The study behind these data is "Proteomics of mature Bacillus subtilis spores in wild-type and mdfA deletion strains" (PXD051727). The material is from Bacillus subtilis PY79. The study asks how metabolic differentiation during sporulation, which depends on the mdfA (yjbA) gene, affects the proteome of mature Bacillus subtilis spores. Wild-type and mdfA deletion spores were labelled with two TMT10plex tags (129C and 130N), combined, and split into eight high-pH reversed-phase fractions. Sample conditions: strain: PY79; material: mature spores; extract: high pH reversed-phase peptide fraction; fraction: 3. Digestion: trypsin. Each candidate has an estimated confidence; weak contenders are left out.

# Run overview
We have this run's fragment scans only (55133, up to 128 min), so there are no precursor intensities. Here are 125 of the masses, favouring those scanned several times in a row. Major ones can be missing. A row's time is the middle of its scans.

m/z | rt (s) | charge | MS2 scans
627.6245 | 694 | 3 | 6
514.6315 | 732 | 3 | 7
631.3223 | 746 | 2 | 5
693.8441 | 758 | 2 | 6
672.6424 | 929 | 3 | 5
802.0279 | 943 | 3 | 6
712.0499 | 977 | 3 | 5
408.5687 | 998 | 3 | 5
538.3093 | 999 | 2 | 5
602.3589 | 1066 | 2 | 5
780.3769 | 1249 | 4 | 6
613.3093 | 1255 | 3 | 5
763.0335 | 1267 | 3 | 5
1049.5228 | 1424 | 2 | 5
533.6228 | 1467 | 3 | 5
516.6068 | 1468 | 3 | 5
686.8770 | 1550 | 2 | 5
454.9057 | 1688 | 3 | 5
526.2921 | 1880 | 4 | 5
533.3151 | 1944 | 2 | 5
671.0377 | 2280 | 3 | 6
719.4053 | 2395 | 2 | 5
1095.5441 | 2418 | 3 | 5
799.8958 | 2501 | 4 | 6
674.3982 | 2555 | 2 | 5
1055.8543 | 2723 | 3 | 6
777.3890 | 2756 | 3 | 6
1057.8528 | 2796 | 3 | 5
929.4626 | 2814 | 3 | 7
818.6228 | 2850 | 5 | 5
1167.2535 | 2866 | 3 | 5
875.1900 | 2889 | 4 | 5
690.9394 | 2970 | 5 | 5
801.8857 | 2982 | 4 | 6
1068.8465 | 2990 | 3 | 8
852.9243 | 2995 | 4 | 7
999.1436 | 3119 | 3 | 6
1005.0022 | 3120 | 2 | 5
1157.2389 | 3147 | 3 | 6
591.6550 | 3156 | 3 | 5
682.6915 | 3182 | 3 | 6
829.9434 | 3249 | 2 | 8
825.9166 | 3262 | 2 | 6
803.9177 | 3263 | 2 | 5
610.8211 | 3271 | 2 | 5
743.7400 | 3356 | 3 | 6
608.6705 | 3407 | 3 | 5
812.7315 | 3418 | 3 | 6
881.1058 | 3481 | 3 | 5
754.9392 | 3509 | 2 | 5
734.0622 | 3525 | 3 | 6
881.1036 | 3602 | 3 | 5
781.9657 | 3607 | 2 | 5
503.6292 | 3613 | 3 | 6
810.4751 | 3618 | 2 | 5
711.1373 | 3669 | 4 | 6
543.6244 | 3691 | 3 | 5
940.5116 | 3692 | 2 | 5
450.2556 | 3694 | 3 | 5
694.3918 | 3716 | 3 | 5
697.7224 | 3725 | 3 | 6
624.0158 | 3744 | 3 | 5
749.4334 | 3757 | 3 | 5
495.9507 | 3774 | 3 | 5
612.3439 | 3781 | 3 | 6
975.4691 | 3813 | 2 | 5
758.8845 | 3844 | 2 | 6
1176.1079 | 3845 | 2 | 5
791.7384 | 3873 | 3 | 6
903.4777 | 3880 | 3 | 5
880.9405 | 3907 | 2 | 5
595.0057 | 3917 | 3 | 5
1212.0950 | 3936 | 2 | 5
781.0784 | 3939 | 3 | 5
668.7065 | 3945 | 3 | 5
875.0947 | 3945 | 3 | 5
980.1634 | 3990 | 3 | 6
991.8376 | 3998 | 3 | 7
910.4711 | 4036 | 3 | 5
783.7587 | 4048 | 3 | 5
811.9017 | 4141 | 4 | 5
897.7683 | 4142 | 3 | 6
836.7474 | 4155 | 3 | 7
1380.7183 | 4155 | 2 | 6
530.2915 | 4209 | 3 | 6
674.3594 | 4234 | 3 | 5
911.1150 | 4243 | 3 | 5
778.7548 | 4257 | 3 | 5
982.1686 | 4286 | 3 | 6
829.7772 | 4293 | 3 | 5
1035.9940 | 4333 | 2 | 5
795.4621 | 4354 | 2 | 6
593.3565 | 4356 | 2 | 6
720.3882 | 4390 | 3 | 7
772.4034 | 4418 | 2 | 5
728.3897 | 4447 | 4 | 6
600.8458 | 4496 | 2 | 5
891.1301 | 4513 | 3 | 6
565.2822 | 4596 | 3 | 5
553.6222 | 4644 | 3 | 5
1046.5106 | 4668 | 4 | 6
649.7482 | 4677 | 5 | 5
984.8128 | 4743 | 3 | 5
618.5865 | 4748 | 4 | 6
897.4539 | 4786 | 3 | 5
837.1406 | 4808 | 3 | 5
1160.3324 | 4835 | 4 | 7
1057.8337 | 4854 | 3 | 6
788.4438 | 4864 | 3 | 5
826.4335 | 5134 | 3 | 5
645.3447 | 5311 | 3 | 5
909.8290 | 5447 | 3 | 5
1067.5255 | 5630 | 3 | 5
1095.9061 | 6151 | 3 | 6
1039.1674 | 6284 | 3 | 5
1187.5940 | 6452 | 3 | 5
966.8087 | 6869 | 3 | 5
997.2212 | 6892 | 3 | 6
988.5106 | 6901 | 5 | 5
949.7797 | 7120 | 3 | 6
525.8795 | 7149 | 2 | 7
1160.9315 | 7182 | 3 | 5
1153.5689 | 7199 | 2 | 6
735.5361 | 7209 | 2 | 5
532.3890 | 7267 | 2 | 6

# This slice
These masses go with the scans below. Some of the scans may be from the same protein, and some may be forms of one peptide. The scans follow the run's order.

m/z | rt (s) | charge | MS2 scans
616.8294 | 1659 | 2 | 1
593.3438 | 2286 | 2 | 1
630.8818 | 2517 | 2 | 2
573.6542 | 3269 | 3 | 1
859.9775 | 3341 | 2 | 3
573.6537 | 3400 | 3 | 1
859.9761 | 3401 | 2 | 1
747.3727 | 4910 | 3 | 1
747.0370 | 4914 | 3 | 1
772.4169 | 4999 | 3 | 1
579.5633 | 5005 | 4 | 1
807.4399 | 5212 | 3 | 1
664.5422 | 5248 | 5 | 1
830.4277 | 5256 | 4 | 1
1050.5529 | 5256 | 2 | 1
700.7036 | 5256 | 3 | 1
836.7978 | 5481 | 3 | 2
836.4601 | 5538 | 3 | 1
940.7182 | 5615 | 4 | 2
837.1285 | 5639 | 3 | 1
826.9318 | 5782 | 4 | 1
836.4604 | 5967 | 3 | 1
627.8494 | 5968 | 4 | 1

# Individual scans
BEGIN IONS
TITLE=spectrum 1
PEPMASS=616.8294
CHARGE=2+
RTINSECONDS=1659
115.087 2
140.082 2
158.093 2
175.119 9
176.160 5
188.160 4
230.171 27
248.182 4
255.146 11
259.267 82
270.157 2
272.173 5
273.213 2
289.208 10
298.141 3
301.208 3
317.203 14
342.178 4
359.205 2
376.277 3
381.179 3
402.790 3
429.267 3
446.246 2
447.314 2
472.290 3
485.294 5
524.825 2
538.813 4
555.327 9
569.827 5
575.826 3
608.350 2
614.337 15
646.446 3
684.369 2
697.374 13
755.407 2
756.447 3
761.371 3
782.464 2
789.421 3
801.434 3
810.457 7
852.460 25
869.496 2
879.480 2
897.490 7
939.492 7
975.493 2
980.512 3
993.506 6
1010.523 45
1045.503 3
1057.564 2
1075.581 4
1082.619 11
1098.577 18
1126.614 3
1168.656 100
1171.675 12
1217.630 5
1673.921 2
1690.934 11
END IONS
Call: [TMT6plex]-SPAEM[Oxidation]LSPR, probability 90%
Source protein: Uncharacterized protein YqkB (yqkB, P54565)
Fragment matches:
y1 175.119
y2 272.173
y3 359.205
y4 472.290
b1 317.203
b3 485.294
b4 614.337
b5 761.371
y1-NH3 158.093
y2-NH3 255.146
y3-NH3 342.178
y5-CH4SO 555.327
y6-CH4SO 684.369
y7-CH4SO 755.407
y8-CH4SO 852.460
b5-CH4SO 697.374
b6-CH4SO 810.457
b7-CH4SO 897.490
a1 289.208
intact tag 230.171

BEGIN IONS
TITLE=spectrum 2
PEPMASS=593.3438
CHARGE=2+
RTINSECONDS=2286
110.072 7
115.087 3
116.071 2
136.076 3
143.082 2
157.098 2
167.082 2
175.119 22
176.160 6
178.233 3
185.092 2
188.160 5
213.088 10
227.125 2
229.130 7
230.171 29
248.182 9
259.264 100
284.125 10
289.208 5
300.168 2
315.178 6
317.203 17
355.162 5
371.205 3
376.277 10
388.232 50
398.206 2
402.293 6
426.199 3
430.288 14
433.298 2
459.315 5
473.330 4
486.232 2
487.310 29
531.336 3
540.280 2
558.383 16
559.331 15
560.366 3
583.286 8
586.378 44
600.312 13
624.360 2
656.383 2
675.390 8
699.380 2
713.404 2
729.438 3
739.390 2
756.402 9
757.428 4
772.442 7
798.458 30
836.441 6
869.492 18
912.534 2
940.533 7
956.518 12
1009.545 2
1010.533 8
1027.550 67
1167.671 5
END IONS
Call: [TMT6plex]-SLGVPDAAAR, probability 99%
Source protein: UDP-N-acetylglucosamine--N-acetylmuramyl-(pentapeptide) pyrophosphoryl-undecaprenol N-acetylglucosamine transferase (murG, P37585)
Fragment matches:
y1 175.119
y4 388.232
y6 600.312
y7 699.380
y8 756.402
b1 317.203
b2 430.288
b3 487.310
b4 586.378
b6 798.458
b7 869.492
b8 940.533
y2-NH3 229.130
y3-NH3 300.168
y4-NH3 371.205
y5-NH3 486.232
y6-NH3 583.286
a1 289.208
a2 402.293
a3 459.315
a4 558.383
a8 912.534
internal AA-CO 115.087
internal AA 143.082
internal GV 157.098
internal PD-CO 185.092
internal PD 213.088
internal PDA 284.125
internal PDAA 355.162
internal PDAAA 426.199
intact tag 230.171

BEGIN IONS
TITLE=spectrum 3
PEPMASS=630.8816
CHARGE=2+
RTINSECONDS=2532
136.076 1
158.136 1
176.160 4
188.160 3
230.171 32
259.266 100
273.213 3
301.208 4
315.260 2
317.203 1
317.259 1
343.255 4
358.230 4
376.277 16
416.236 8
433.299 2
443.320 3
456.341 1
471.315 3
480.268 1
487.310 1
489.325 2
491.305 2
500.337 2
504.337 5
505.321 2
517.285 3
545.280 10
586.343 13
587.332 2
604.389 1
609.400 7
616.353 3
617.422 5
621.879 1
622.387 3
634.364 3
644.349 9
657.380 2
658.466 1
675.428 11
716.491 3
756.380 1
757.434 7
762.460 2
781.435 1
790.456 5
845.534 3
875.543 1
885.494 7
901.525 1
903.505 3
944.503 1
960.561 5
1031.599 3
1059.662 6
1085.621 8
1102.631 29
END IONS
Call: [TMT6plex]-ADEVLQK[TMT6plex], probability 99%
Source protein: NADH dehydrogenase (ahpF, P42974)
Fragment matches:
y1 376.277
y2 504.337
y3 617.422
y4 716.491
y5 845.534
y6 960.561
b1 301.208
b2 416.236
b3 545.280
b4 644.349
b5 757.434
b6 885.494
y2-NH3 487.310
a1 273.213
a3 517.285
a4 616.353
precursor-H2O++ 621.879
intact tag 230.171

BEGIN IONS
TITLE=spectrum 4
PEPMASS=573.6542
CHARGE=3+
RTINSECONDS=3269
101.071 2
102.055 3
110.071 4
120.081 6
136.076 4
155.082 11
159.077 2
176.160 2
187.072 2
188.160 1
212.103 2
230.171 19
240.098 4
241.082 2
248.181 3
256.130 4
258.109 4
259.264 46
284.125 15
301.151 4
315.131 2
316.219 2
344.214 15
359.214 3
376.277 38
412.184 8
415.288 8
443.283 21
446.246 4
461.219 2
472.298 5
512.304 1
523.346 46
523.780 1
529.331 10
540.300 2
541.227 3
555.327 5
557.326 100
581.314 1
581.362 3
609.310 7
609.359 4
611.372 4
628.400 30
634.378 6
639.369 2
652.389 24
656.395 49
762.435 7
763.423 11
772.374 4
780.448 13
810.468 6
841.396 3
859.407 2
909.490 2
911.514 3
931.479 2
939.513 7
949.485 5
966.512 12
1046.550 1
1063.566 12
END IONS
Call: [TMT6plex]-NVNVPGEQEFK[TMT6plex], probability 99%
Source protein: NADH dehydrogenase (ahpF, P42974)
Fragment matches:
y1 376.277
y2 523.346
y3 652.389
y4 780.448
y5 909.490
y6 966.512
y7 1063.566
b1 344.214
b2 443.283
b3 557.326
b4 656.395
b6 810.468
b7 939.513
y3-H2O 634.378
y4-H2O 762.435
y4-NH3 763.423
y5-H2O++ 446.246
y6-NH3 949.485
b3-NH3 540.300
b4-NH3 639.369
a1 316.219
a2 415.288
a3 529.331
a4 628.400
a7 911.514
internal PG 155.082
internal GE-CO 159.077
internal GE 187.072
internal EQ-H2O 240.098
internal EQ 258.109
internal PGE 284.125
internal GEQ 315.131
internal PGEQ 412.184
internal PGEQE 541.227
imm(Q) 101.071
imm(E) 102.055
imm(F) 120.081
intact tag 230.171

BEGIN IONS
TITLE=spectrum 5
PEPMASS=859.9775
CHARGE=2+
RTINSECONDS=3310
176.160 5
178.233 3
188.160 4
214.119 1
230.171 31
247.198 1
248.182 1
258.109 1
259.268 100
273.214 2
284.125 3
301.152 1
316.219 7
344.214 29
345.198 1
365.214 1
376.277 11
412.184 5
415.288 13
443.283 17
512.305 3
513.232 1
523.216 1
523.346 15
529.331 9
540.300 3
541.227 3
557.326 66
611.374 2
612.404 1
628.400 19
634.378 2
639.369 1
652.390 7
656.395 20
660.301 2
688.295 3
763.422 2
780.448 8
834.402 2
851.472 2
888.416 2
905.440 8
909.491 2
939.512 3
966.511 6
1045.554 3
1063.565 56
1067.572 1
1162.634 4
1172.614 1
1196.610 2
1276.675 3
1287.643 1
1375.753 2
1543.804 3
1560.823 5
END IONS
The same neutral mass as scan 4, in a different charge state. Recurring here: scan 4's b7, y1, y2, y3, y4, y5, y6 and y7.
Call: [TMT6plex]-NVNVPGEQEFK[TMT6plex], probability 99%
Source protein: NADH dehydrogenase (ahpF, P42974)
Fragment matches:
y1 376.277
y2 523.346
y3 652.390
y4 780.448
y5 909.491
y6 966.511
y7 1063.565
y8 1162.634
y9 1276.675
y10 1375.753
b1 344.214
b2 443.283
b3 557.326
b4 656.395
b7 939.512
b8 1067.572
b9 1196.610
y3-H2O 634.378
y4-NH3 763.422
y7-H2O 1045.554
b3-NH3 540.300
b4-NH3 639.369
a1 316.219
a2 415.288
a3 529.331
a4 628.400
precursor-NH3++ 851.472
internal VN 214.119
internal EQ 258.109
internal PGE 284.125
internal PGEQ 412.184
internal PGEQE 541.227
internal PGEQEF 688.295
intact tag 230.171

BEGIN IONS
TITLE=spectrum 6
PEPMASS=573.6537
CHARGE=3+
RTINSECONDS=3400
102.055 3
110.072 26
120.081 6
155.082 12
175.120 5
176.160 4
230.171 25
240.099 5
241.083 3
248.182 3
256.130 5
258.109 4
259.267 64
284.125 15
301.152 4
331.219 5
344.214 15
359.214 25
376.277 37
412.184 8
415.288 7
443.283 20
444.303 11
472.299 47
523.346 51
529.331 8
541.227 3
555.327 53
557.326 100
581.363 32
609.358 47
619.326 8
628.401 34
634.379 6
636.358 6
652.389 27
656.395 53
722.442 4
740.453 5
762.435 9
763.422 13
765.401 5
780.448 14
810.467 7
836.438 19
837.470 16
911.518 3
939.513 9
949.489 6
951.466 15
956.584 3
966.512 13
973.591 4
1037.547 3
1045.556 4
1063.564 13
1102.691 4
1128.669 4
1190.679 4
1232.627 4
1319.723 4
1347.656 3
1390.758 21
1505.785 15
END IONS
Same neutral mass as scan 5, at another charge. The peaks in common include scan 5's b4, b7, y1, y2, y3, y4, y6 and y7.
Call: [TMT6plex]-NVNVPGEQEFK[TMT6plex], probability 99%
Source protein: NADH dehydrogenase (ahpF, P42974)
Fragment matches:
y1 376.277
y2 523.346
y3 652.389
y4 780.448
y6 966.512
y7 1063.564
b1 344.214
b2 443.283
b3 557.326
b4 656.395
b6 810.467
b7 939.513
y3-H2O 634.379
y4-H2O 762.435
y4-NH3 763.422
y6-NH3 949.489
y7-H2O 1045.556
a2 415.288
a3 529.331
a4 628.401
a7 911.518
internal PG 155.082
internal EQ-H2O 240.099
internal EQ 258.109
internal PGE 284.125
internal PGEQ 412.184
internal PGEQE 541.227
imm(E) 102.055
imm(F) 120.081
intact tag 230.171

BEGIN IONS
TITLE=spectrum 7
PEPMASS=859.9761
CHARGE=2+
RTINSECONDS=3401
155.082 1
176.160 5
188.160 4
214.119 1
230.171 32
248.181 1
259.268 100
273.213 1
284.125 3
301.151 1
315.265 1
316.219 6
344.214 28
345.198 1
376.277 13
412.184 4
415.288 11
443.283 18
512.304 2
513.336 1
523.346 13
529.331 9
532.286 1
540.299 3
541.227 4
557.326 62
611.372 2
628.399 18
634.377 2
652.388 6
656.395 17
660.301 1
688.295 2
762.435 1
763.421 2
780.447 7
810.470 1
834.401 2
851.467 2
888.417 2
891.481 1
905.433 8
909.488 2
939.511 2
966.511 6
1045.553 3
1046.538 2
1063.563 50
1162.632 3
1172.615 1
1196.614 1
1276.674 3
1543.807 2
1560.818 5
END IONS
The same neutral mass as scan 6, at another charge and at about the same time. The peaks in common include scan 6's b6, b7, y1, y2, y3, y4, y6 and y7.
Call: [TMT6plex]-NVNVPGEQEFK[TMT6plex], probability 99%
Source protein: NADH dehydrogenase (ahpF, P42974)
Fragment matches:
y1 376.277
y2 523.346
y3 652.388
y4 780.447
y5 909.488
y6 966.511
y7 1063.563
y7++ 532.286
y8 1162.632
y9 1276.674
b1 344.214
b2 443.283
b3 557.326
b4 656.395
b6 810.470
b7 939.511
b9 1196.614
y3-H2O 634.377
y4-H2O 762.435
y4-NH3 763.421
y5-H2O 891.481
y7-H2O 1045.553
y7-NH3 1046.538
b3-NH3 540.299
a1 316.219
a2 415.288
a3 529.331
a4 628.399
precursor-NH3++ 851.467
internal PG 155.082
internal VN 214.119
internal PGE 284.125
internal PGEQ 412.184
internal PGEQE 541.227
internal PGEQEF 688.295
intact tag 230.171

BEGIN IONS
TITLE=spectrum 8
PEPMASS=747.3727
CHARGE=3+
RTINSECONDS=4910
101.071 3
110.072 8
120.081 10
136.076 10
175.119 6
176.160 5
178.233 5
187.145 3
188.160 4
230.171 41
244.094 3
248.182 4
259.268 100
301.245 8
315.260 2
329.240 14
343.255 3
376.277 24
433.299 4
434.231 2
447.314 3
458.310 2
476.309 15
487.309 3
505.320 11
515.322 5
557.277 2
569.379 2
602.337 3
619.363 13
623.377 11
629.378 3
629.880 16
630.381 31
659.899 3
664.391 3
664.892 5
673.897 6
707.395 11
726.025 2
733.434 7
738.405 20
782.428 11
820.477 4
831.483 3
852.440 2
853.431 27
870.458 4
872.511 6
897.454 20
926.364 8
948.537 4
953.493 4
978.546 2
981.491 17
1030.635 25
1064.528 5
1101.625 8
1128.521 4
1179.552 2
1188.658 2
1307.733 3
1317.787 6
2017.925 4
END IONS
Call: [TMT6plex]-VFFDDQM[Oxidation]TIDYNEK[TMT6plex] at M+1, probability 99%
Source protein: Uncharacterized protein YqkB (yqkB, P54565)
Fragment matches:
y1 376.277
y2 505.320
y3 619.363
y4 782.428
y5 897.454
b1 329.240
b2 476.309
b3 623.377
b4 738.405
b5 853.431
b6 981.491
b7 1128.521
y2-H2O 487.309
y3-NH3 602.337
b7-CH4SO 1064.528
a1 301.245
a6 953.493
imm(Q) 101.071
imm(F) 120.081
imm(Y) 136.076
intact tag 230.171

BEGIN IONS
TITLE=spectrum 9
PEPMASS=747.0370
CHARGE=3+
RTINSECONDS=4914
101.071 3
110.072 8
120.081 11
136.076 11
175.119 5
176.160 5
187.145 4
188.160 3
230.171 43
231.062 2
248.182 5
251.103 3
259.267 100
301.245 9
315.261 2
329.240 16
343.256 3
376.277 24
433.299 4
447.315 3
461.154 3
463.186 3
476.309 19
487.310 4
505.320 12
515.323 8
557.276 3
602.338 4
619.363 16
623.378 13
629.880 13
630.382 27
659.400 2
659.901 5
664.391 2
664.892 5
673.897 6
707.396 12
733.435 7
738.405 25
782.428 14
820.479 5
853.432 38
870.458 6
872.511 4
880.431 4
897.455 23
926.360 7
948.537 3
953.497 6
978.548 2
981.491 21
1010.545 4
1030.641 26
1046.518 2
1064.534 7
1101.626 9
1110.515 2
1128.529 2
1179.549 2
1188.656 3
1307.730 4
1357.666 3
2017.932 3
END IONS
Call: [TMT6plex]-VFFDDQM[Oxidation]TIDYNEK[TMT6plex], probability 99%
Source protein: Uncharacterized protein YqkB (yqkB, P54565)
Fragment matches:
y1 376.277
y2 505.320
y3 619.363
y4 782.428
y5 897.455
y6 1010.545
b1 329.240
b2 476.309
b3 623.378
b4 738.405
b5 853.432
b6 981.491
b7 1128.529
y2-H2O 487.310
y3-NH3 602.338
y5-NH3 880.431
b7-CH4SO 1064.534
b7-H2O 1110.515
a1 301.245
a6 953.497
internal DD 231.062
imm(Q) 101.071
imm(F) 120.081
imm(Y) 136.076
intact tag 230.171
Probable co-eluting peptide: [TMT6plex]-YISNIQITSSESLGVEDR (3+), giving y1 175.119, b4 707.396, b5 820.479, b6 948.537, y11 1179.549

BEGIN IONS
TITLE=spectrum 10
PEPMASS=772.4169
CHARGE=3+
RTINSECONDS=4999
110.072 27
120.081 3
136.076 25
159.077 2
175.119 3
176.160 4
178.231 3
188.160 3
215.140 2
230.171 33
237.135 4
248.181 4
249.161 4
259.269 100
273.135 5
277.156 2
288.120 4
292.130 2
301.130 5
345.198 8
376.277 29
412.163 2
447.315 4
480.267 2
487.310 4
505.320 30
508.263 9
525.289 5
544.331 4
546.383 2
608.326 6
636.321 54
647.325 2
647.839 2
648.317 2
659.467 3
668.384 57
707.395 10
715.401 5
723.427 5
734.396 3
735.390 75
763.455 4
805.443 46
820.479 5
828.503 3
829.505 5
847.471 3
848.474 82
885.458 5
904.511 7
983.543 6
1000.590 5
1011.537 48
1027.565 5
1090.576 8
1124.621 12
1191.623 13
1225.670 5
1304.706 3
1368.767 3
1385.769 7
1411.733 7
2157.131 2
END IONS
Call: [TMT6plex]-DYQVLYITGEVHYEK[TMT6plex], probability 99%
Source protein: UDP-N-acetylglucosamine--N-acetylmuramyl-(pentapeptide) pyrophosphoryl-undecaprenol N-acetylglucosamine transferase (murG, P37585)
Fragment matches:
y1 376.277
y2 505.320
y3 668.384
y4 805.443
y5 904.511
y7 1090.576
y8 1191.623
y9 1304.706
y10++ 734.396
b1 345.198
b2 508.263
b3 636.321
b4 735.390
b5 848.474
b6 1011.537
b7 1124.621
b8 1225.670
b10 1411.733
y2-H2O 487.310
a2 480.267
a3 608.326
a4 707.395
a5 820.479
a6 983.543
internal TG 159.077
internal IT 215.140
internal VH 237.135
internal LY-CO 249.161
internal HY-CO 273.135
internal LY 277.156
internal TGE 288.120
internal YQ 292.130
internal HY 301.130
imm(H) 110.072
imm(Y) 136.076
intact tag 230.171

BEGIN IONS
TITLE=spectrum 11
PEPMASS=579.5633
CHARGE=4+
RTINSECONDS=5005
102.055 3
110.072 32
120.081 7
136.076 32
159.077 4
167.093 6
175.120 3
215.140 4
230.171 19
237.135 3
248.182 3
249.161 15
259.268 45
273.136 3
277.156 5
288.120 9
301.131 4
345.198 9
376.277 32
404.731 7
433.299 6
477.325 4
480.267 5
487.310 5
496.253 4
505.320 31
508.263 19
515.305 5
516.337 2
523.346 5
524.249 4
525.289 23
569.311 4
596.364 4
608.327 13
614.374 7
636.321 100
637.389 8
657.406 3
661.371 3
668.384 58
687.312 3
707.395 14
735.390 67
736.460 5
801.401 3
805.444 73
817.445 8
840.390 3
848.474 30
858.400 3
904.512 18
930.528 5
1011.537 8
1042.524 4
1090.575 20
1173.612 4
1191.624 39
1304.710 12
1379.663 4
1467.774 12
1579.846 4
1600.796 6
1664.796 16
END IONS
The same neutral mass as scan 10, at another charge and at about the same time. Shared peaks include scan 10's y1, y2, y3, y4, y5, y7, y8 and y9.
Call: [TMT6plex]-DYQVLYITGEVHYEK[TMT6plex], probability 99%
Source protein: UDP-N-acetylglucosamine--N-acetylmuramyl-(pentapeptide) pyrophosphoryl-undecaprenol N-acetylglucosamine transferase (murG, P37585)
Fragment matches:
y1 376.277
y2 505.320
y3 668.384
y4 805.444
y5 904.512
y7 1090.575
y8 1191.624
y9 1304.710
y10 1467.774
b1 345.198
b2 508.263
b3 636.321
b4 735.390
b5 848.474
b6 1011.537
y2-H2O 487.310
y8-H2O 1173.612
a2 480.267
a3 608.327
a4 707.395
internal TG 159.077
internal IT 215.140
internal VH 237.135
internal LY-CO 249.161
internal HY-CO 273.136
internal LY 277.156
internal TGE 288.120
internal HY 301.131
imm(E) 102.055
imm(H) 110.072
imm(Y) 136.076
intact tag 230.171

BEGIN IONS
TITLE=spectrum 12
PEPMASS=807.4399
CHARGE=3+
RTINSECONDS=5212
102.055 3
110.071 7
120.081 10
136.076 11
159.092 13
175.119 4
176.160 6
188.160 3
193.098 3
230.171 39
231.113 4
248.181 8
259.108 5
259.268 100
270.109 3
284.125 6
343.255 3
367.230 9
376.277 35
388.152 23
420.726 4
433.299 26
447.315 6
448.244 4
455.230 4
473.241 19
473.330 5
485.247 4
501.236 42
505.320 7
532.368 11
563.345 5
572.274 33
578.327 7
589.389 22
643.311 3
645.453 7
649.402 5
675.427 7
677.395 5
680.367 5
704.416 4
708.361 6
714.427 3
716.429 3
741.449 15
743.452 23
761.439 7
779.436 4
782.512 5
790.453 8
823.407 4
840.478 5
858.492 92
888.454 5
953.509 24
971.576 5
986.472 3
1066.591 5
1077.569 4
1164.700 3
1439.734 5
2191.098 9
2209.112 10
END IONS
Call: [TMT6plex]-HPNVEFLYIGTEN[Deamidated]GLEK[TMT6plex] at M+1, probability 90%
Source protein: UDP-N-acetylglucosamine--N-acetylmuramyl-(pentapeptide) pyrophosphoryl-undecaprenol N-acetylglucosamine transferase (murG, P37585)
Fragment matches:
y1 376.277
y2 505.320
y4 675.427
y5 790.453
y8 1077.569
b1 367.230
b3 578.327
b4 677.395
b6 953.509
b7 1066.591
a4 649.402
imm(E) 102.055
imm(H) 110.071
imm(F) 120.081
imm(Y) 136.076
intact tag 230.171

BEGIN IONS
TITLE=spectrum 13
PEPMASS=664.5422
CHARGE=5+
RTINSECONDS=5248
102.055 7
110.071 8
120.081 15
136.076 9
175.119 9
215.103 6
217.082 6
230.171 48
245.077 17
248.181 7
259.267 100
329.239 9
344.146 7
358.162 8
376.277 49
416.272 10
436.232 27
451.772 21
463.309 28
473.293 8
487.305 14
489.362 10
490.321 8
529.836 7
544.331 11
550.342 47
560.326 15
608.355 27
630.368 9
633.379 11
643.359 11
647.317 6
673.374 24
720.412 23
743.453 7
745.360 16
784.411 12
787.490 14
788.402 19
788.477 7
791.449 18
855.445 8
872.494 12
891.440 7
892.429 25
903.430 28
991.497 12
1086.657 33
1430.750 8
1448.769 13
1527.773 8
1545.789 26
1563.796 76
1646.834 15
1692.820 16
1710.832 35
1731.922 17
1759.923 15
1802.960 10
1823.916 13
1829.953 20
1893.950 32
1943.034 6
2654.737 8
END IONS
Call: [TMT6plex]-VSAGEDDTSK[TMT6plex]DM[Oxidation]LALVDELASM[Oxidation]SSK[TMT6plex], probability 99%
Source protein: NADH dehydrogenase (ahpF, P42974)
Fragment matches:
y1 376.277
y2 463.309
y3 550.342
y5 784.411
y6 855.445
b1 329.239
b2 416.272
b3 487.305
b4 544.331
b5 673.374
b6 788.402
b7 903.430
b10 1448.769
b11 1563.796
b12 1710.832
b13 1823.916
y4-CH4SO 633.379
y5-CH4SO 720.412
y6-CH4SO 791.449
b10-H2O 1430.750
b11-H2O 1545.789
b12-CH4SO 1646.834
b12-H2O 1692.820
b13-CH4SO 1759.923
internal VDE 344.146
internal DEL 358.162
internal SK[TMT6plex]D 560.326
imm(E) 102.055
intact tag 230.171

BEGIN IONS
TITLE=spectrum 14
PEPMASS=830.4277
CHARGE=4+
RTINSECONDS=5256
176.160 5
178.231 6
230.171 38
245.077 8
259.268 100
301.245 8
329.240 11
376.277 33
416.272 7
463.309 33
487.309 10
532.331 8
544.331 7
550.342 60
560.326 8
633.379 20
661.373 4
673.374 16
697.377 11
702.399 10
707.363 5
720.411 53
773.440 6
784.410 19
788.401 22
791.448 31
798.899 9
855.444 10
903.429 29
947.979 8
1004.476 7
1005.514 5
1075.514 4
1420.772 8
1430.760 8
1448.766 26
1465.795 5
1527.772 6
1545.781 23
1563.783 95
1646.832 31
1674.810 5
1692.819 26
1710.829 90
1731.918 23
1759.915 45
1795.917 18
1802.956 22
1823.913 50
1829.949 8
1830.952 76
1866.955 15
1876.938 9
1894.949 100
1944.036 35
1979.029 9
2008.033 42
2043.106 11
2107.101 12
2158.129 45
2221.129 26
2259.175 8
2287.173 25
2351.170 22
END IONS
Same neutral mass as scan 13, in a different charge state and at about the same time. The peaks in common include scan 13's b11, b12, b13, y1, y2, y3, y5 and y6.
Call: [TMT6plex]-VSAGEDDTSK[TMT6plex]DM[Oxidation]LALVDELASM[Oxidation]SSK[TMT6plex], probability 99%
Source protein: NADH dehydrogenase (ahpF, P42974)
Fragment matches:
y1 376.277
y2 463.309
y3 550.342
y4 697.377
y5 784.410
y6 855.444
b1 329.240
b2 416.272
b3 487.309
b4 544.331
b5 673.374
b6 788.401
b7 903.429
b8 1004.476
b10 1448.766
b11 1563.783
b12 1710.829
b13 1823.913
b14 1894.949
b14++ 947.979
b15 2008.033
b16 2107.101
b18 2351.170
y3-H2O 532.331
y4-CH4SO 633.379
y5-CH4SO 720.411
y6-CH4SO 791.448
b10-H2O 1430.760
b11-H2O 1545.781
b12-CH4SO 1646.832
b12-H2O 1692.819
b13-CH4SO 1759.915
b14-CH4SO 1830.952
b14-H2O 1876.938
b15-CH4SO 1944.036
b16-CH4SO 2043.106
b17-CH4SO 2158.129
b18-CH4SO 2287.173
a1 301.245
a10 1420.772
a13 1795.917
a14 1866.955
internal ED 245.077
internal SK[TMT6plex]D 560.326
internal DTSK[TMT6plex] 661.373
internal SK[TMT6plex]DM[Oxidation] 707.363
intact tag 230.171

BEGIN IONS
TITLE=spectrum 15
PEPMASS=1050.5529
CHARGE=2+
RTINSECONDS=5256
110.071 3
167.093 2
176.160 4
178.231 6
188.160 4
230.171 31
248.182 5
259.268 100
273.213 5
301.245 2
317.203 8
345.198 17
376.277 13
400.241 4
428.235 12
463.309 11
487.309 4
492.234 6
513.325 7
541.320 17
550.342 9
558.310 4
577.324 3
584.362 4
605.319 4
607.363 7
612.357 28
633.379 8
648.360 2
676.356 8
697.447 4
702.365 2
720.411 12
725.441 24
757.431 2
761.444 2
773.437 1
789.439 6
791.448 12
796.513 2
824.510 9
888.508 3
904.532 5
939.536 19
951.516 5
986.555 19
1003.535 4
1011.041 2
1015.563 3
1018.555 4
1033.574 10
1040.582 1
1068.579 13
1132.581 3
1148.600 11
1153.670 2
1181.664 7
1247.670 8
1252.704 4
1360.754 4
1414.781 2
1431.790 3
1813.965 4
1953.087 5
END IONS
Against scan 13, this peptide measures about 1218.58 Da lighter. Shared peaks include scan 13's y1, y2 and y3. Shifted by that mass: scan 13's b13 to 605.319 (b3 here).
Call: [TMT6plex]-DM[Oxidation]LALVDELASM[Oxidation]SSK[TMT6plex], probability 99%
Source protein: NADH dehydrogenase (ahpF, P42974)
Fragment matches:
y1 376.277
y2 463.309
y3 550.342
b1 345.198
b2 492.234
b3 605.319
b4 676.356
b5 789.439
b6 888.508
b7 1003.535
b8 1132.581
y4-CH4SO 633.379
y5-CH4SO 720.411
y6-CH4SO 791.448
y7-CH4SO 904.532
y8-CH4SO 1033.574
y9-CH4SO 1148.600
y10-CH4SO 1247.670
y11-CH4SO 1360.754
y12-CH4SO 1431.790
b2-CH4SO 428.235
b3-CH4SO 541.320
b4-CH4SO 612.357
b5-CH4SO 725.441
b6-CH4SO 824.510
b7-CH4SO 939.536
b8-CH4SO 1068.579
b9-CH4SO 1181.664
b10-CH4SO 1252.704
a1 317.203
a3 577.324
a4 648.360
a5 761.444
precursor-CH4SO++ 1018.555
intact tag 230.171

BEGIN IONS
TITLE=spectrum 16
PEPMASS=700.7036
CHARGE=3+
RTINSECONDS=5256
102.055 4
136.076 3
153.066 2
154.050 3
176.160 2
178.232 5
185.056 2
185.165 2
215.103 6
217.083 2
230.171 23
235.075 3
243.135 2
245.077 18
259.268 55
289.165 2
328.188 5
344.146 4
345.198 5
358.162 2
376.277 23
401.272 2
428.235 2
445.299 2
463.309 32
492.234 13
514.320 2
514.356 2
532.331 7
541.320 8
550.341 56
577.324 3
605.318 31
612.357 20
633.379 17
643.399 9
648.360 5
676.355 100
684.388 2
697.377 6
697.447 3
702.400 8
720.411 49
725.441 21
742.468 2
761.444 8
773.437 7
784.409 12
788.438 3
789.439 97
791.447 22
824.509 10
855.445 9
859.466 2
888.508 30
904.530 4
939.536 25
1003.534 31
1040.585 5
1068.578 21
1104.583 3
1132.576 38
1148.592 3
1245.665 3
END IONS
The same neutral mass as scan 15, at another charge and at about the same time. Shared peaks include that scan's b4, b5, b6, b7, b8, y1, y2 and y3.
Call: [TMT6plex]-DM[Oxidation]LALVDELASM[Oxidation]SSK[TMT6plex], probability 99%
Source protein: NADH dehydrogenase (ahpF, P42974)
Fragment matches:
y1 376.277
y2 463.309
y3 550.341
y4 697.377
y5 784.409
y6 855.445
b1 345.198
b2 492.234
b3 605.318
b4 676.355
b5 789.439
b6 888.508
b7 1003.534
b8 1132.576
b9 1245.665
y2-H2O 445.299
y3-H2O 532.331
y4-CH4SO 633.379
y5-CH4SO 720.411
y6-CH4SO 791.447
y7-CH4SO 904.530
b2-CH4SO 428.235
b3-CH4SO 541.320
b4-CH4SO 612.357
b5-CH4SO 725.441
b6-CH4SO 824.509
b7-CH4SO 939.536
b8-CH4SO 1068.578
a3 577.324
a4 648.360
a5 761.444
a8 1104.583
internal VD 215.103
internal DE-CO 217.083
internal SM[Oxidation] 235.075
internal EL 243.135
internal DE 245.077
internal LVD 328.188
internal VDE 344.146
internal DEL 358.162
imm(E) 102.055
intact tag 230.171

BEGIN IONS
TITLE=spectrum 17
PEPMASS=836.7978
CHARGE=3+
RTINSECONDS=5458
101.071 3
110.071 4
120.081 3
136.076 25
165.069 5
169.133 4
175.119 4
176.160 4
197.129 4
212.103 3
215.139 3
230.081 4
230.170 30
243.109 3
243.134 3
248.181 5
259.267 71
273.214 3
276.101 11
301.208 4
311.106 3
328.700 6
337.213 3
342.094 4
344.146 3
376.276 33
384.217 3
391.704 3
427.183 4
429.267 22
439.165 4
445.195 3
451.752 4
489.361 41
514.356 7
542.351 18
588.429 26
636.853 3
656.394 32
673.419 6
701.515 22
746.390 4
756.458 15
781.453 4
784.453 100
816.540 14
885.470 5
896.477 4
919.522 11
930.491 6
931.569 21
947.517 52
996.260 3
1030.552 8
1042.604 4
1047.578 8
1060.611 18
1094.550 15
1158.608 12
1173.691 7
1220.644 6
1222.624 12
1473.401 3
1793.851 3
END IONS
Call: [TMT6plex]-AQLNQYM[Oxidation]QLIEN[Deamidated]DIVLK[TMT6plex], probability 99%
Source protein: NADH dehydrogenase (ahpF, P42974)
Fragment matches:
y1 376.276
y2 489.361
y3 588.429
y4 701.515
y5 816.540
y6 931.569
y7 1060.611
y8 1173.691
b1 301.208
b2 429.267
b3 542.351
b4 656.394
b5 784.453
b6 947.517
b7 1094.550
y7-H2O 1042.604
b6-NH3 930.491
b7-CH4SO 1030.552
b8-CH4SO 1158.608
a1 273.214
a3 514.356
a5 756.458
a6 919.522
internal IE-CO 215.139
internal NQ 243.109
internal IE 243.134
internal M[Oxidation]Q 276.101
internal YM[Oxidation] 311.106
internal N[Deamidated]DI 344.146
internal QYM[Oxidation] 439.165
imm(Q) 101.071
imm(Y) 136.076
intact tag 230.170

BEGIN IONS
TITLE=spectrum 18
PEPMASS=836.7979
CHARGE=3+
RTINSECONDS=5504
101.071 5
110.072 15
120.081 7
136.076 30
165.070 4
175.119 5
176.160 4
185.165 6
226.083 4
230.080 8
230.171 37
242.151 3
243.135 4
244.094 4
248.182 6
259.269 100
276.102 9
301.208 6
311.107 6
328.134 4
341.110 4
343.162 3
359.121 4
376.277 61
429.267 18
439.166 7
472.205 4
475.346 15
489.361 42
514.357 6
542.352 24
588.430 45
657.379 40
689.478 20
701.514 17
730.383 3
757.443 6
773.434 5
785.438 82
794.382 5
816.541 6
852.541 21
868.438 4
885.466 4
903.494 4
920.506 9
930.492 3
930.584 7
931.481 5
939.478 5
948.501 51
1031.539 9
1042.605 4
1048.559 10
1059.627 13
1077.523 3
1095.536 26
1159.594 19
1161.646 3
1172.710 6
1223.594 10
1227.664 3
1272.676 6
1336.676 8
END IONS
Same precursor as scan 17. A modification may sit on another residue here, which would move the fragments between the two sites. The peaks in common include that scan's b1, b2, b3, y1, y2, y3, y4 and y5.
Call: [TMT6plex]-AQLN[Deamidated]QYM[Oxidation]QLIENDIVLK[TMT6plex], probability 99%
Source protein: NADH dehydrogenase (ahpF, P42974)
Fragment matches:
y1 376.277
y2 489.361
y3 588.430
y4 701.514
y5 816.541
y6 930.584
y7 1059.627
y8 1172.710
b1 301.208
b2 429.267
b3 542.352
b4 657.379
b5 785.438
b6 948.501
b7 1095.536
b8 1223.594
b9 1336.676
y7-NH3 1042.605
b6-H2O 930.492
b6-NH3 931.481
b7-CH4SO 1031.539
b7-H2O 1077.523
b8-CH4SO 1159.594
b9-CH4SO 1272.676
a3 514.357
a5 757.443
a6 920.506
internal QL 242.151
internal IE 243.135
internal N[Deamidated]Q 244.094
internal M[Oxidation]Q 276.102
internal YM[Oxidation] 311.107
internal END-H2O 341.110
internal NDI 343.162
internal END 359.121
internal QYM[Oxidation] 439.166
internal IEND 472.205
imm(Q) 101.071
imm(Y) 136.076
intact tag 230.171

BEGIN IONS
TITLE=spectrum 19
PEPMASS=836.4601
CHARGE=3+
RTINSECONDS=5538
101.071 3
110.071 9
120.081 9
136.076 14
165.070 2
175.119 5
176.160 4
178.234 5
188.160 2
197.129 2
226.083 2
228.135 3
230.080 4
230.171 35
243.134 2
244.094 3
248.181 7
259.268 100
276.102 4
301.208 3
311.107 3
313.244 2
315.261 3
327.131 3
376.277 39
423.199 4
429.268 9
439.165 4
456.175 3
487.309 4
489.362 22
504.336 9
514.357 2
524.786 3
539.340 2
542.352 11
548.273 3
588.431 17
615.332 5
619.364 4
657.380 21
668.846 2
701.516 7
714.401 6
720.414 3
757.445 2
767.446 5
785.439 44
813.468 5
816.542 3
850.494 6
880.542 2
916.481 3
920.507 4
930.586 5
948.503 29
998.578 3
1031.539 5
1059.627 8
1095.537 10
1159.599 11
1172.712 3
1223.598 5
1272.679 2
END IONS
Relative to scan 17, this peptide measures about 1.01 Da lighter. Recurring here: scan 17's b1, b2, b3, y1, y2, y3, y4 and y5.
Call: [TMT6plex]-AQLNQYM[Oxidation]QLIENDIVLK[TMT6plex], probability 90%
Source protein: NADH dehydrogenase (ahpF, P42974)
Fragment matches:
y1 376.277
y2 489.362
y3 588.431
y4 701.516
y5 816.542
y6 930.586
y7 1059.627
y8 1172.712
b1 301.208
b2 429.268
b3 542.352
a3 514.357
internal QYM[Oxidation] 439.165
imm(Q) 101.071
imm(Y) 136.076
intact tag 230.171

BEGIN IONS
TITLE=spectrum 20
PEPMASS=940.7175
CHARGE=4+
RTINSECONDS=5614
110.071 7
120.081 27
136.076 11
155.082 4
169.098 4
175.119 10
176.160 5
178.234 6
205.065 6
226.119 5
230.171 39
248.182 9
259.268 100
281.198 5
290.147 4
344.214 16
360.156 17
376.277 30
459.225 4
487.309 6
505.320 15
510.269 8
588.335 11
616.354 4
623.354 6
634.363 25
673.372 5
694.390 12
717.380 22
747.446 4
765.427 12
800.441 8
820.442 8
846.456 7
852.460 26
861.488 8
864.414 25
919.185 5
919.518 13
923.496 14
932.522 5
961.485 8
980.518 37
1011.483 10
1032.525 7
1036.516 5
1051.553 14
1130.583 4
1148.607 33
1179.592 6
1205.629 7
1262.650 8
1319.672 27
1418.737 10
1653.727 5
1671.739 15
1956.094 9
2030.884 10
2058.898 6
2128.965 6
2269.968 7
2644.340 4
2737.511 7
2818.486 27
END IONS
Call: M[Oxidation]GSGTDASEFADK[TMT6plex]EPFDVLVVGGGPAGASAAIYTAR, probability 90%
Source protein: NADH dehydrogenase (ahpF, P42974)
Fragment matches:
y1 175.119
y4 510.269
y5 623.354
y6 694.390
y7 765.427
y8 852.460
y9 923.496
y10 980.518
y11 1051.553
y12 1148.607
y13 1205.629
y14 1262.650
y15 1319.672
y16 1418.737
b2 205.065
b14 1671.739
b17 2030.884
b14-H2O 1653.727
internal GPA 226.119
internal PFD 360.156
internal PFDV 459.225
internal ADK[TMT6plex]E 673.372
imm(F) 120.081
imm(Y) 136.076
intact tag 230.171

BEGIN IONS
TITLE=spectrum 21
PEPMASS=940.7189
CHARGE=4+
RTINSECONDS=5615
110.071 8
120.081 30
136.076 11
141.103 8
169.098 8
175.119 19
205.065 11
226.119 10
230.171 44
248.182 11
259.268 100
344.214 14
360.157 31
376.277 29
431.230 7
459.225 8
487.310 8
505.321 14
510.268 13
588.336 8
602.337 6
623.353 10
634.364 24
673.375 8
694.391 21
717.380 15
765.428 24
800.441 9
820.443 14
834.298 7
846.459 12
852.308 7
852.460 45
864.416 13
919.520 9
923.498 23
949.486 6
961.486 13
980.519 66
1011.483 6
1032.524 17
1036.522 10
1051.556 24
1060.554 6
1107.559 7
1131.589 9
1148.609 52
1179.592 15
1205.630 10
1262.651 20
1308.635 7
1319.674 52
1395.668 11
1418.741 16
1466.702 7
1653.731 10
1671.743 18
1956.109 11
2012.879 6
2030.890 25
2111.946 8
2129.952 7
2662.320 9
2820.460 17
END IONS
Same precursor as scan 20 and at about the same time. Recurring here: scan 20's y9, y10, y11, y12, y13, y14, y15 and y16.
Call: M[Oxidation]GSGTDASEFADK[TMT6plex]EPFDVLVVGGGPAGASAAIYTAR, probability 99%
Source protein: NADH dehydrogenase (ahpF, P42974)
Fragment matches:
y1 175.119
y4 510.268
y5 623.353
y6 694.391
y7 765.428
y8 852.460
y9 923.498
y10 980.519
y11 1051.556
y12 1148.609
y13 1205.630
y14 1262.651
y15 1319.674
y16 1418.741
b2 205.065
b9 852.308
b14 1671.743
b17 2030.890
b18 2129.952
y12-NH3 1131.589
b9-H2O 834.298
b14-H2O 1653.731
b17-H2O 2012.879
b18-H2O 2111.946
internal PA-CO 141.103
internal PA 169.098
internal GPA 226.119
internal PFD 360.157
internal PFDV 459.225
internal K[TMT6plex]E 487.310
internal DK[TMT6plex]E 602.337
internal ADK[TMT6plex]E 673.375
imm(F) 120.081
imm(Y) 136.076
intact tag 230.171

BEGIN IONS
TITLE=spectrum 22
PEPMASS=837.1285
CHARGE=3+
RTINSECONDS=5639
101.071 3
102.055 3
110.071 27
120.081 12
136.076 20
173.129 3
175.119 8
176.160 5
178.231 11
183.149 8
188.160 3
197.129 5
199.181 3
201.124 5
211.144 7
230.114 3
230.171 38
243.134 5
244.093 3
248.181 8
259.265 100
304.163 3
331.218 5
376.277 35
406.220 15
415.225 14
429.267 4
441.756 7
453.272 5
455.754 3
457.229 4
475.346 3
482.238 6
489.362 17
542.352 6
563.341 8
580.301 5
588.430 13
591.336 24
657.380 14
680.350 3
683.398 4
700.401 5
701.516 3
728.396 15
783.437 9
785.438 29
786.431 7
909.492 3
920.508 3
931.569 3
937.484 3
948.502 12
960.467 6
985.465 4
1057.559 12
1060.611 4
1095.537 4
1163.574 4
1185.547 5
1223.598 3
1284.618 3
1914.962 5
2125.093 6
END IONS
Compared with scan 18, this peptide measures about 0.99 Da heavier. The peaks in common include that scan's b5, b6, b7, b8, y1, y2, y3 and y4. Shifted by that mass: scan 18's y6 to 931.569, y7 to 1060.611.
Call: [TMT6plex]-AQLN[Deamidated]QYM[Oxidation]QLIEN[Deamidated]DIVLK[TMT6plex], probability 99%
Source protein: NADH dehydrogenase (ahpF, P42974)
Fragment matches:
y1 376.277
y2 489.362
y3 588.430
y4 701.516
y6 931.569
y7 1060.611
b2 429.267
b3 542.352
b4 657.380
b5 785.438
b6 948.502
b7 1095.537
b8 1223.598
a6 920.508
imm(Q) 101.071
imm(E) 102.055
imm(Y) 136.076
intact tag 230.171

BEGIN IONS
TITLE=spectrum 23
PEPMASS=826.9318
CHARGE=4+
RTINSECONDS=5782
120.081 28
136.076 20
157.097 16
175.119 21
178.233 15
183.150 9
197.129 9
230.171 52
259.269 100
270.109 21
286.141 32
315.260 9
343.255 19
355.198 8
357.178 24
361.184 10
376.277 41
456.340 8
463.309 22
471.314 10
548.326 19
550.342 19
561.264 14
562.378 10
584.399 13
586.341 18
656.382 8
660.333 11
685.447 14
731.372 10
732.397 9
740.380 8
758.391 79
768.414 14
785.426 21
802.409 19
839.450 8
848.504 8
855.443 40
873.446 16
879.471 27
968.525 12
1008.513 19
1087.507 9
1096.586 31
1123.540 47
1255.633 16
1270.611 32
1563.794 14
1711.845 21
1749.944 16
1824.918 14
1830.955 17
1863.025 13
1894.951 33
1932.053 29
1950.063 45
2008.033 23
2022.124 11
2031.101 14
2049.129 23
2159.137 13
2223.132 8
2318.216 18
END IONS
Call: [TMT6plex]-VSAGEDDTSK[TMT6plex]DM[Oxidation]LALVDELASMSSK[TMT6plex] at M+2, probability 85%
Source protein: NADH dehydrogenase (ahpF, P42974)
Fragment matches:
y1 376.277
y2 463.309
y3 550.342
y5 768.414
y6 839.450
b11 1563.794
b14 1894.951
b15 2008.033
b14-CH4SO 1830.955
intact tag 230.171

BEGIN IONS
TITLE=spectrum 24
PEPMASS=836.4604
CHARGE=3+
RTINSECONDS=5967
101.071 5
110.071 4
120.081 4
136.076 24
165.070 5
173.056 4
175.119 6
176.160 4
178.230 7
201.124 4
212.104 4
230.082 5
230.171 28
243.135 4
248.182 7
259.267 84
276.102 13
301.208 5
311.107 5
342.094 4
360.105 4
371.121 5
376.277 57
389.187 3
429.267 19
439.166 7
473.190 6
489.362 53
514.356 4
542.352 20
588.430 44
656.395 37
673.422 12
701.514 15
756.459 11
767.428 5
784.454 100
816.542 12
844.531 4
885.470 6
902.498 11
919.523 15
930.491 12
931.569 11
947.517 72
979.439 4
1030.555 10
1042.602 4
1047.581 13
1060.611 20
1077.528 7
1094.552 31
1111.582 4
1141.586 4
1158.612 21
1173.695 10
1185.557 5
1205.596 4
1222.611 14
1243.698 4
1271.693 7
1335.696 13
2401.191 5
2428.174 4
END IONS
Same precursor as scan 19, but 7 min later. Shared peaks include scan 19's b1, b2, b3, y1, y2, y3, y4 and y5.
Call: [TMT6plex]-AQLNQYM[Oxidation]QLIENDIVLK[TMT6plex], probability 90%
Source protein: NADH dehydrogenase (ahpF, P42974)
Fragment matches:
y1 376.277
y2 489.362
y3 588.430
y4 701.514
y5 816.542
b1 301.208
b2 429.267
b3 542.352
b4 656.395
b5 784.454
b6 947.517
b7 1094.552
b8 1222.611
b9 1335.696
y7-NH3 1042.602
b5-NH3 767.428
b6-NH3 930.491
b7-CH4SO 1030.555
b7-NH3 1077.528
b8-CH4SO 1158.612
b8-NH3 1205.596
b9-CH4SO 1271.693
a3 514.356
a5 756.459
a6 919.523
internal IE 243.135
internal M[Oxidation]Q 276.102
internal YM[Oxidation] 311.107
internal M[Oxidation]QL 389.187
internal QYM[Oxidation] 439.166
imm(Q) 101.071
imm(Y) 136.076
intact tag 230.171

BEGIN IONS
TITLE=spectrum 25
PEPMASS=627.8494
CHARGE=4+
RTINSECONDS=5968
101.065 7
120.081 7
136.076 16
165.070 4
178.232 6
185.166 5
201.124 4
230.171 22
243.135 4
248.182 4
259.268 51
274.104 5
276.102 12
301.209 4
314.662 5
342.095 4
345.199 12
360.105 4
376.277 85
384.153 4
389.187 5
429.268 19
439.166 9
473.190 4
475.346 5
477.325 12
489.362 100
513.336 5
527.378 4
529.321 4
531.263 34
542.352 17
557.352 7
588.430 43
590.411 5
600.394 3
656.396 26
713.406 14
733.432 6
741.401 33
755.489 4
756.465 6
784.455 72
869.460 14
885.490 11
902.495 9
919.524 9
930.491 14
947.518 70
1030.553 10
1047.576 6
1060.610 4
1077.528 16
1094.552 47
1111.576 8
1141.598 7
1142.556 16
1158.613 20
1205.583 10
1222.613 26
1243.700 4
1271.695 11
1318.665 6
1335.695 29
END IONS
Same neutral mass as scan 17, at another charge, but 8 min later. The peaks in common include that scan's b4, b5, b6, b7, y1, y2, y3 and y7.
Call: [TMT6plex]-AQLNQYM[Oxidation]QLIEN[Deamidated]DIVLK[TMT6plex], probability 90%
Source protein: NADH dehydrogenase (ahpF, P42974)
Fragment matches:
y1 376.277
y2 489.362
y3 588.430
y7 1060.610
b1 301.209
b2 429.268
b3 542.352
b4 656.396
b5 784.455
b6 947.518
b7 1094.552
b8 1222.613
b9 1335.695
b6-NH3 930.491
b7-CH4SO 1030.553
b7-NH3 1077.528
b8-CH4SO 1158.613
b8-NH3 1205.583
b9-CH4SO 1271.695
b9-NH3 1318.665
a5 756.465
a6 919.524
internal IE 243.135
internal M[Oxidation]Q 276.102
internal EN[Deamidated]D-H2O 342.095
internal EN[Deamidated]D 360.105
internal M[Oxidation]QL 389.187
internal QYM[Oxidation] 439.166
internal IEN[Deamidated]D 473.190
imm(Y) 136.076
intact tag 230.171

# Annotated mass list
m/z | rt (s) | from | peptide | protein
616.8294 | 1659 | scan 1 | [TMT6plex]-SPAEM[Oxidation]LSPR | yqkB
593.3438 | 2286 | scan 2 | [TMT6plex]-SLGVPDAAAR | murG
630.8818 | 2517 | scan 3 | [TMT6plex]-ADEVLQK[TMT6plex] | ahpF
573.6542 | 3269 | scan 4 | [TMT6plex]-NVNVPGEQEFK[TMT6plex] | ahpF
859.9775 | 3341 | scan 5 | [TMT6plex]-NVNVPGEQEFK[TMT6plex] | ahpF
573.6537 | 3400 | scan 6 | [TMT6plex]-NVNVPGEQEFK[TMT6plex] | ahpF
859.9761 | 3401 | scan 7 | [TMT6plex]-NVNVPGEQEFK[TMT6plex] | ahpF
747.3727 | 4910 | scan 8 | [TMT6plex]-VFFDDQM[Oxidation]TIDYNEK[TMT6plex] at M+1 | yqkB
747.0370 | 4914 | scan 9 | [TMT6plex]-VFFDDQM[Oxidation]TIDYNEK[TMT6plex] | yqkB
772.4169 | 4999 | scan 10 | [TMT6plex]-DYQVLYITGEVHYEK[TMT6plex] | murG
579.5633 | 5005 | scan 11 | [TMT6plex]-DYQVLYITGEVHYEK[TMT6plex] | murG
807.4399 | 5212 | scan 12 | [TMT6plex]-HPNVEFLYIGTEN[Deamidated]GLEK[TMT6plex] at M+1 | murG
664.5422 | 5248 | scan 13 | [TMT6plex]-VSAGEDDTSK[TMT6plex]DM[Oxidation]LALVDELASM[Oxidation]SSK[TMT6plex] | ahpF
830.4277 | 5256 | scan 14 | [TMT6plex]-VSAGEDDTSK[TMT6plex]DM[Oxidation]LALVDELASM[Oxidation]SSK[TMT6plex] | ahpF
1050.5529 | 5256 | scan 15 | [TMT6plex]-DM[Oxidation]LALVDELASM[Oxidation]SSK[TMT6plex] | ahpF
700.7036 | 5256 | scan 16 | [TMT6plex]-DM[Oxidation]LALVDELASM[Oxidation]SSK[TMT6plex] | ahpF
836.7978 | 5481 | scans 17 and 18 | [TMT6plex]-AQLNQYM[Oxidation]QLIEN[Deamidated]DIVLK[TMT6plex] | ahpF
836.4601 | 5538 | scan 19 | [TMT6plex]-AQLNQYM[Oxidation]QLIENDIVLK[TMT6plex] | ahpF
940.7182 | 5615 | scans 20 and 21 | M[Oxidation]GSGTDASEFADK[TMT6plex]EPFDVLVVGGGPAGASAAIYTAR | ahpF
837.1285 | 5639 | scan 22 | [TMT6plex]-AQLN[Deamidated]QYM[Oxidation]QLIEN[Deamidated]DIVLK[TMT6plex] | ahpF
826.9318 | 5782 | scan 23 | [TMT6plex]-VSAGEDDTSK[TMT6plex]DM[Oxidation]LALVDELASMSSK[TMT6plex] at M+2 | ahpF
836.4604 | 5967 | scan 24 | [TMT6plex]-AQLNQYM[Oxidation]QLIENDIVLK[TMT6plex] | ahpF
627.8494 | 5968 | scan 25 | [TMT6plex]-AQLNQYM[Oxidation]QLIEN[Deamidated]DIVLK[TMT6plex] | ahpF

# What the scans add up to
- Scans 1, 8 and 9: 2 peptides of Uncharacterized protein YqkB (yqkB, P54565). These scans cover residues 72-85 and 93-101 of its 107 residues.
- Scans 2, 10, 11 and 12: 3 peptides of UDP-N-acetylglucosamine--N-acetylmuramyl-(pentapeptide) pyrophosphoryl-undecaprenol N-acetylglucosamine transferase (murG, P37585). These scans cover residues 28-44, 216-230 and 344-353 of its 363 residues.
- Scans 3, 4, 5, 6, 7, 13, 14, 15, 16, 17, 18, 19, 20, 21, 22, 23, 24 and 25: 6 peptides of NADH dehydrogenase (ahpF, P42974). These scans cover residues 9-50, 194-229, 320-330 and 384-390 of its 509 residues.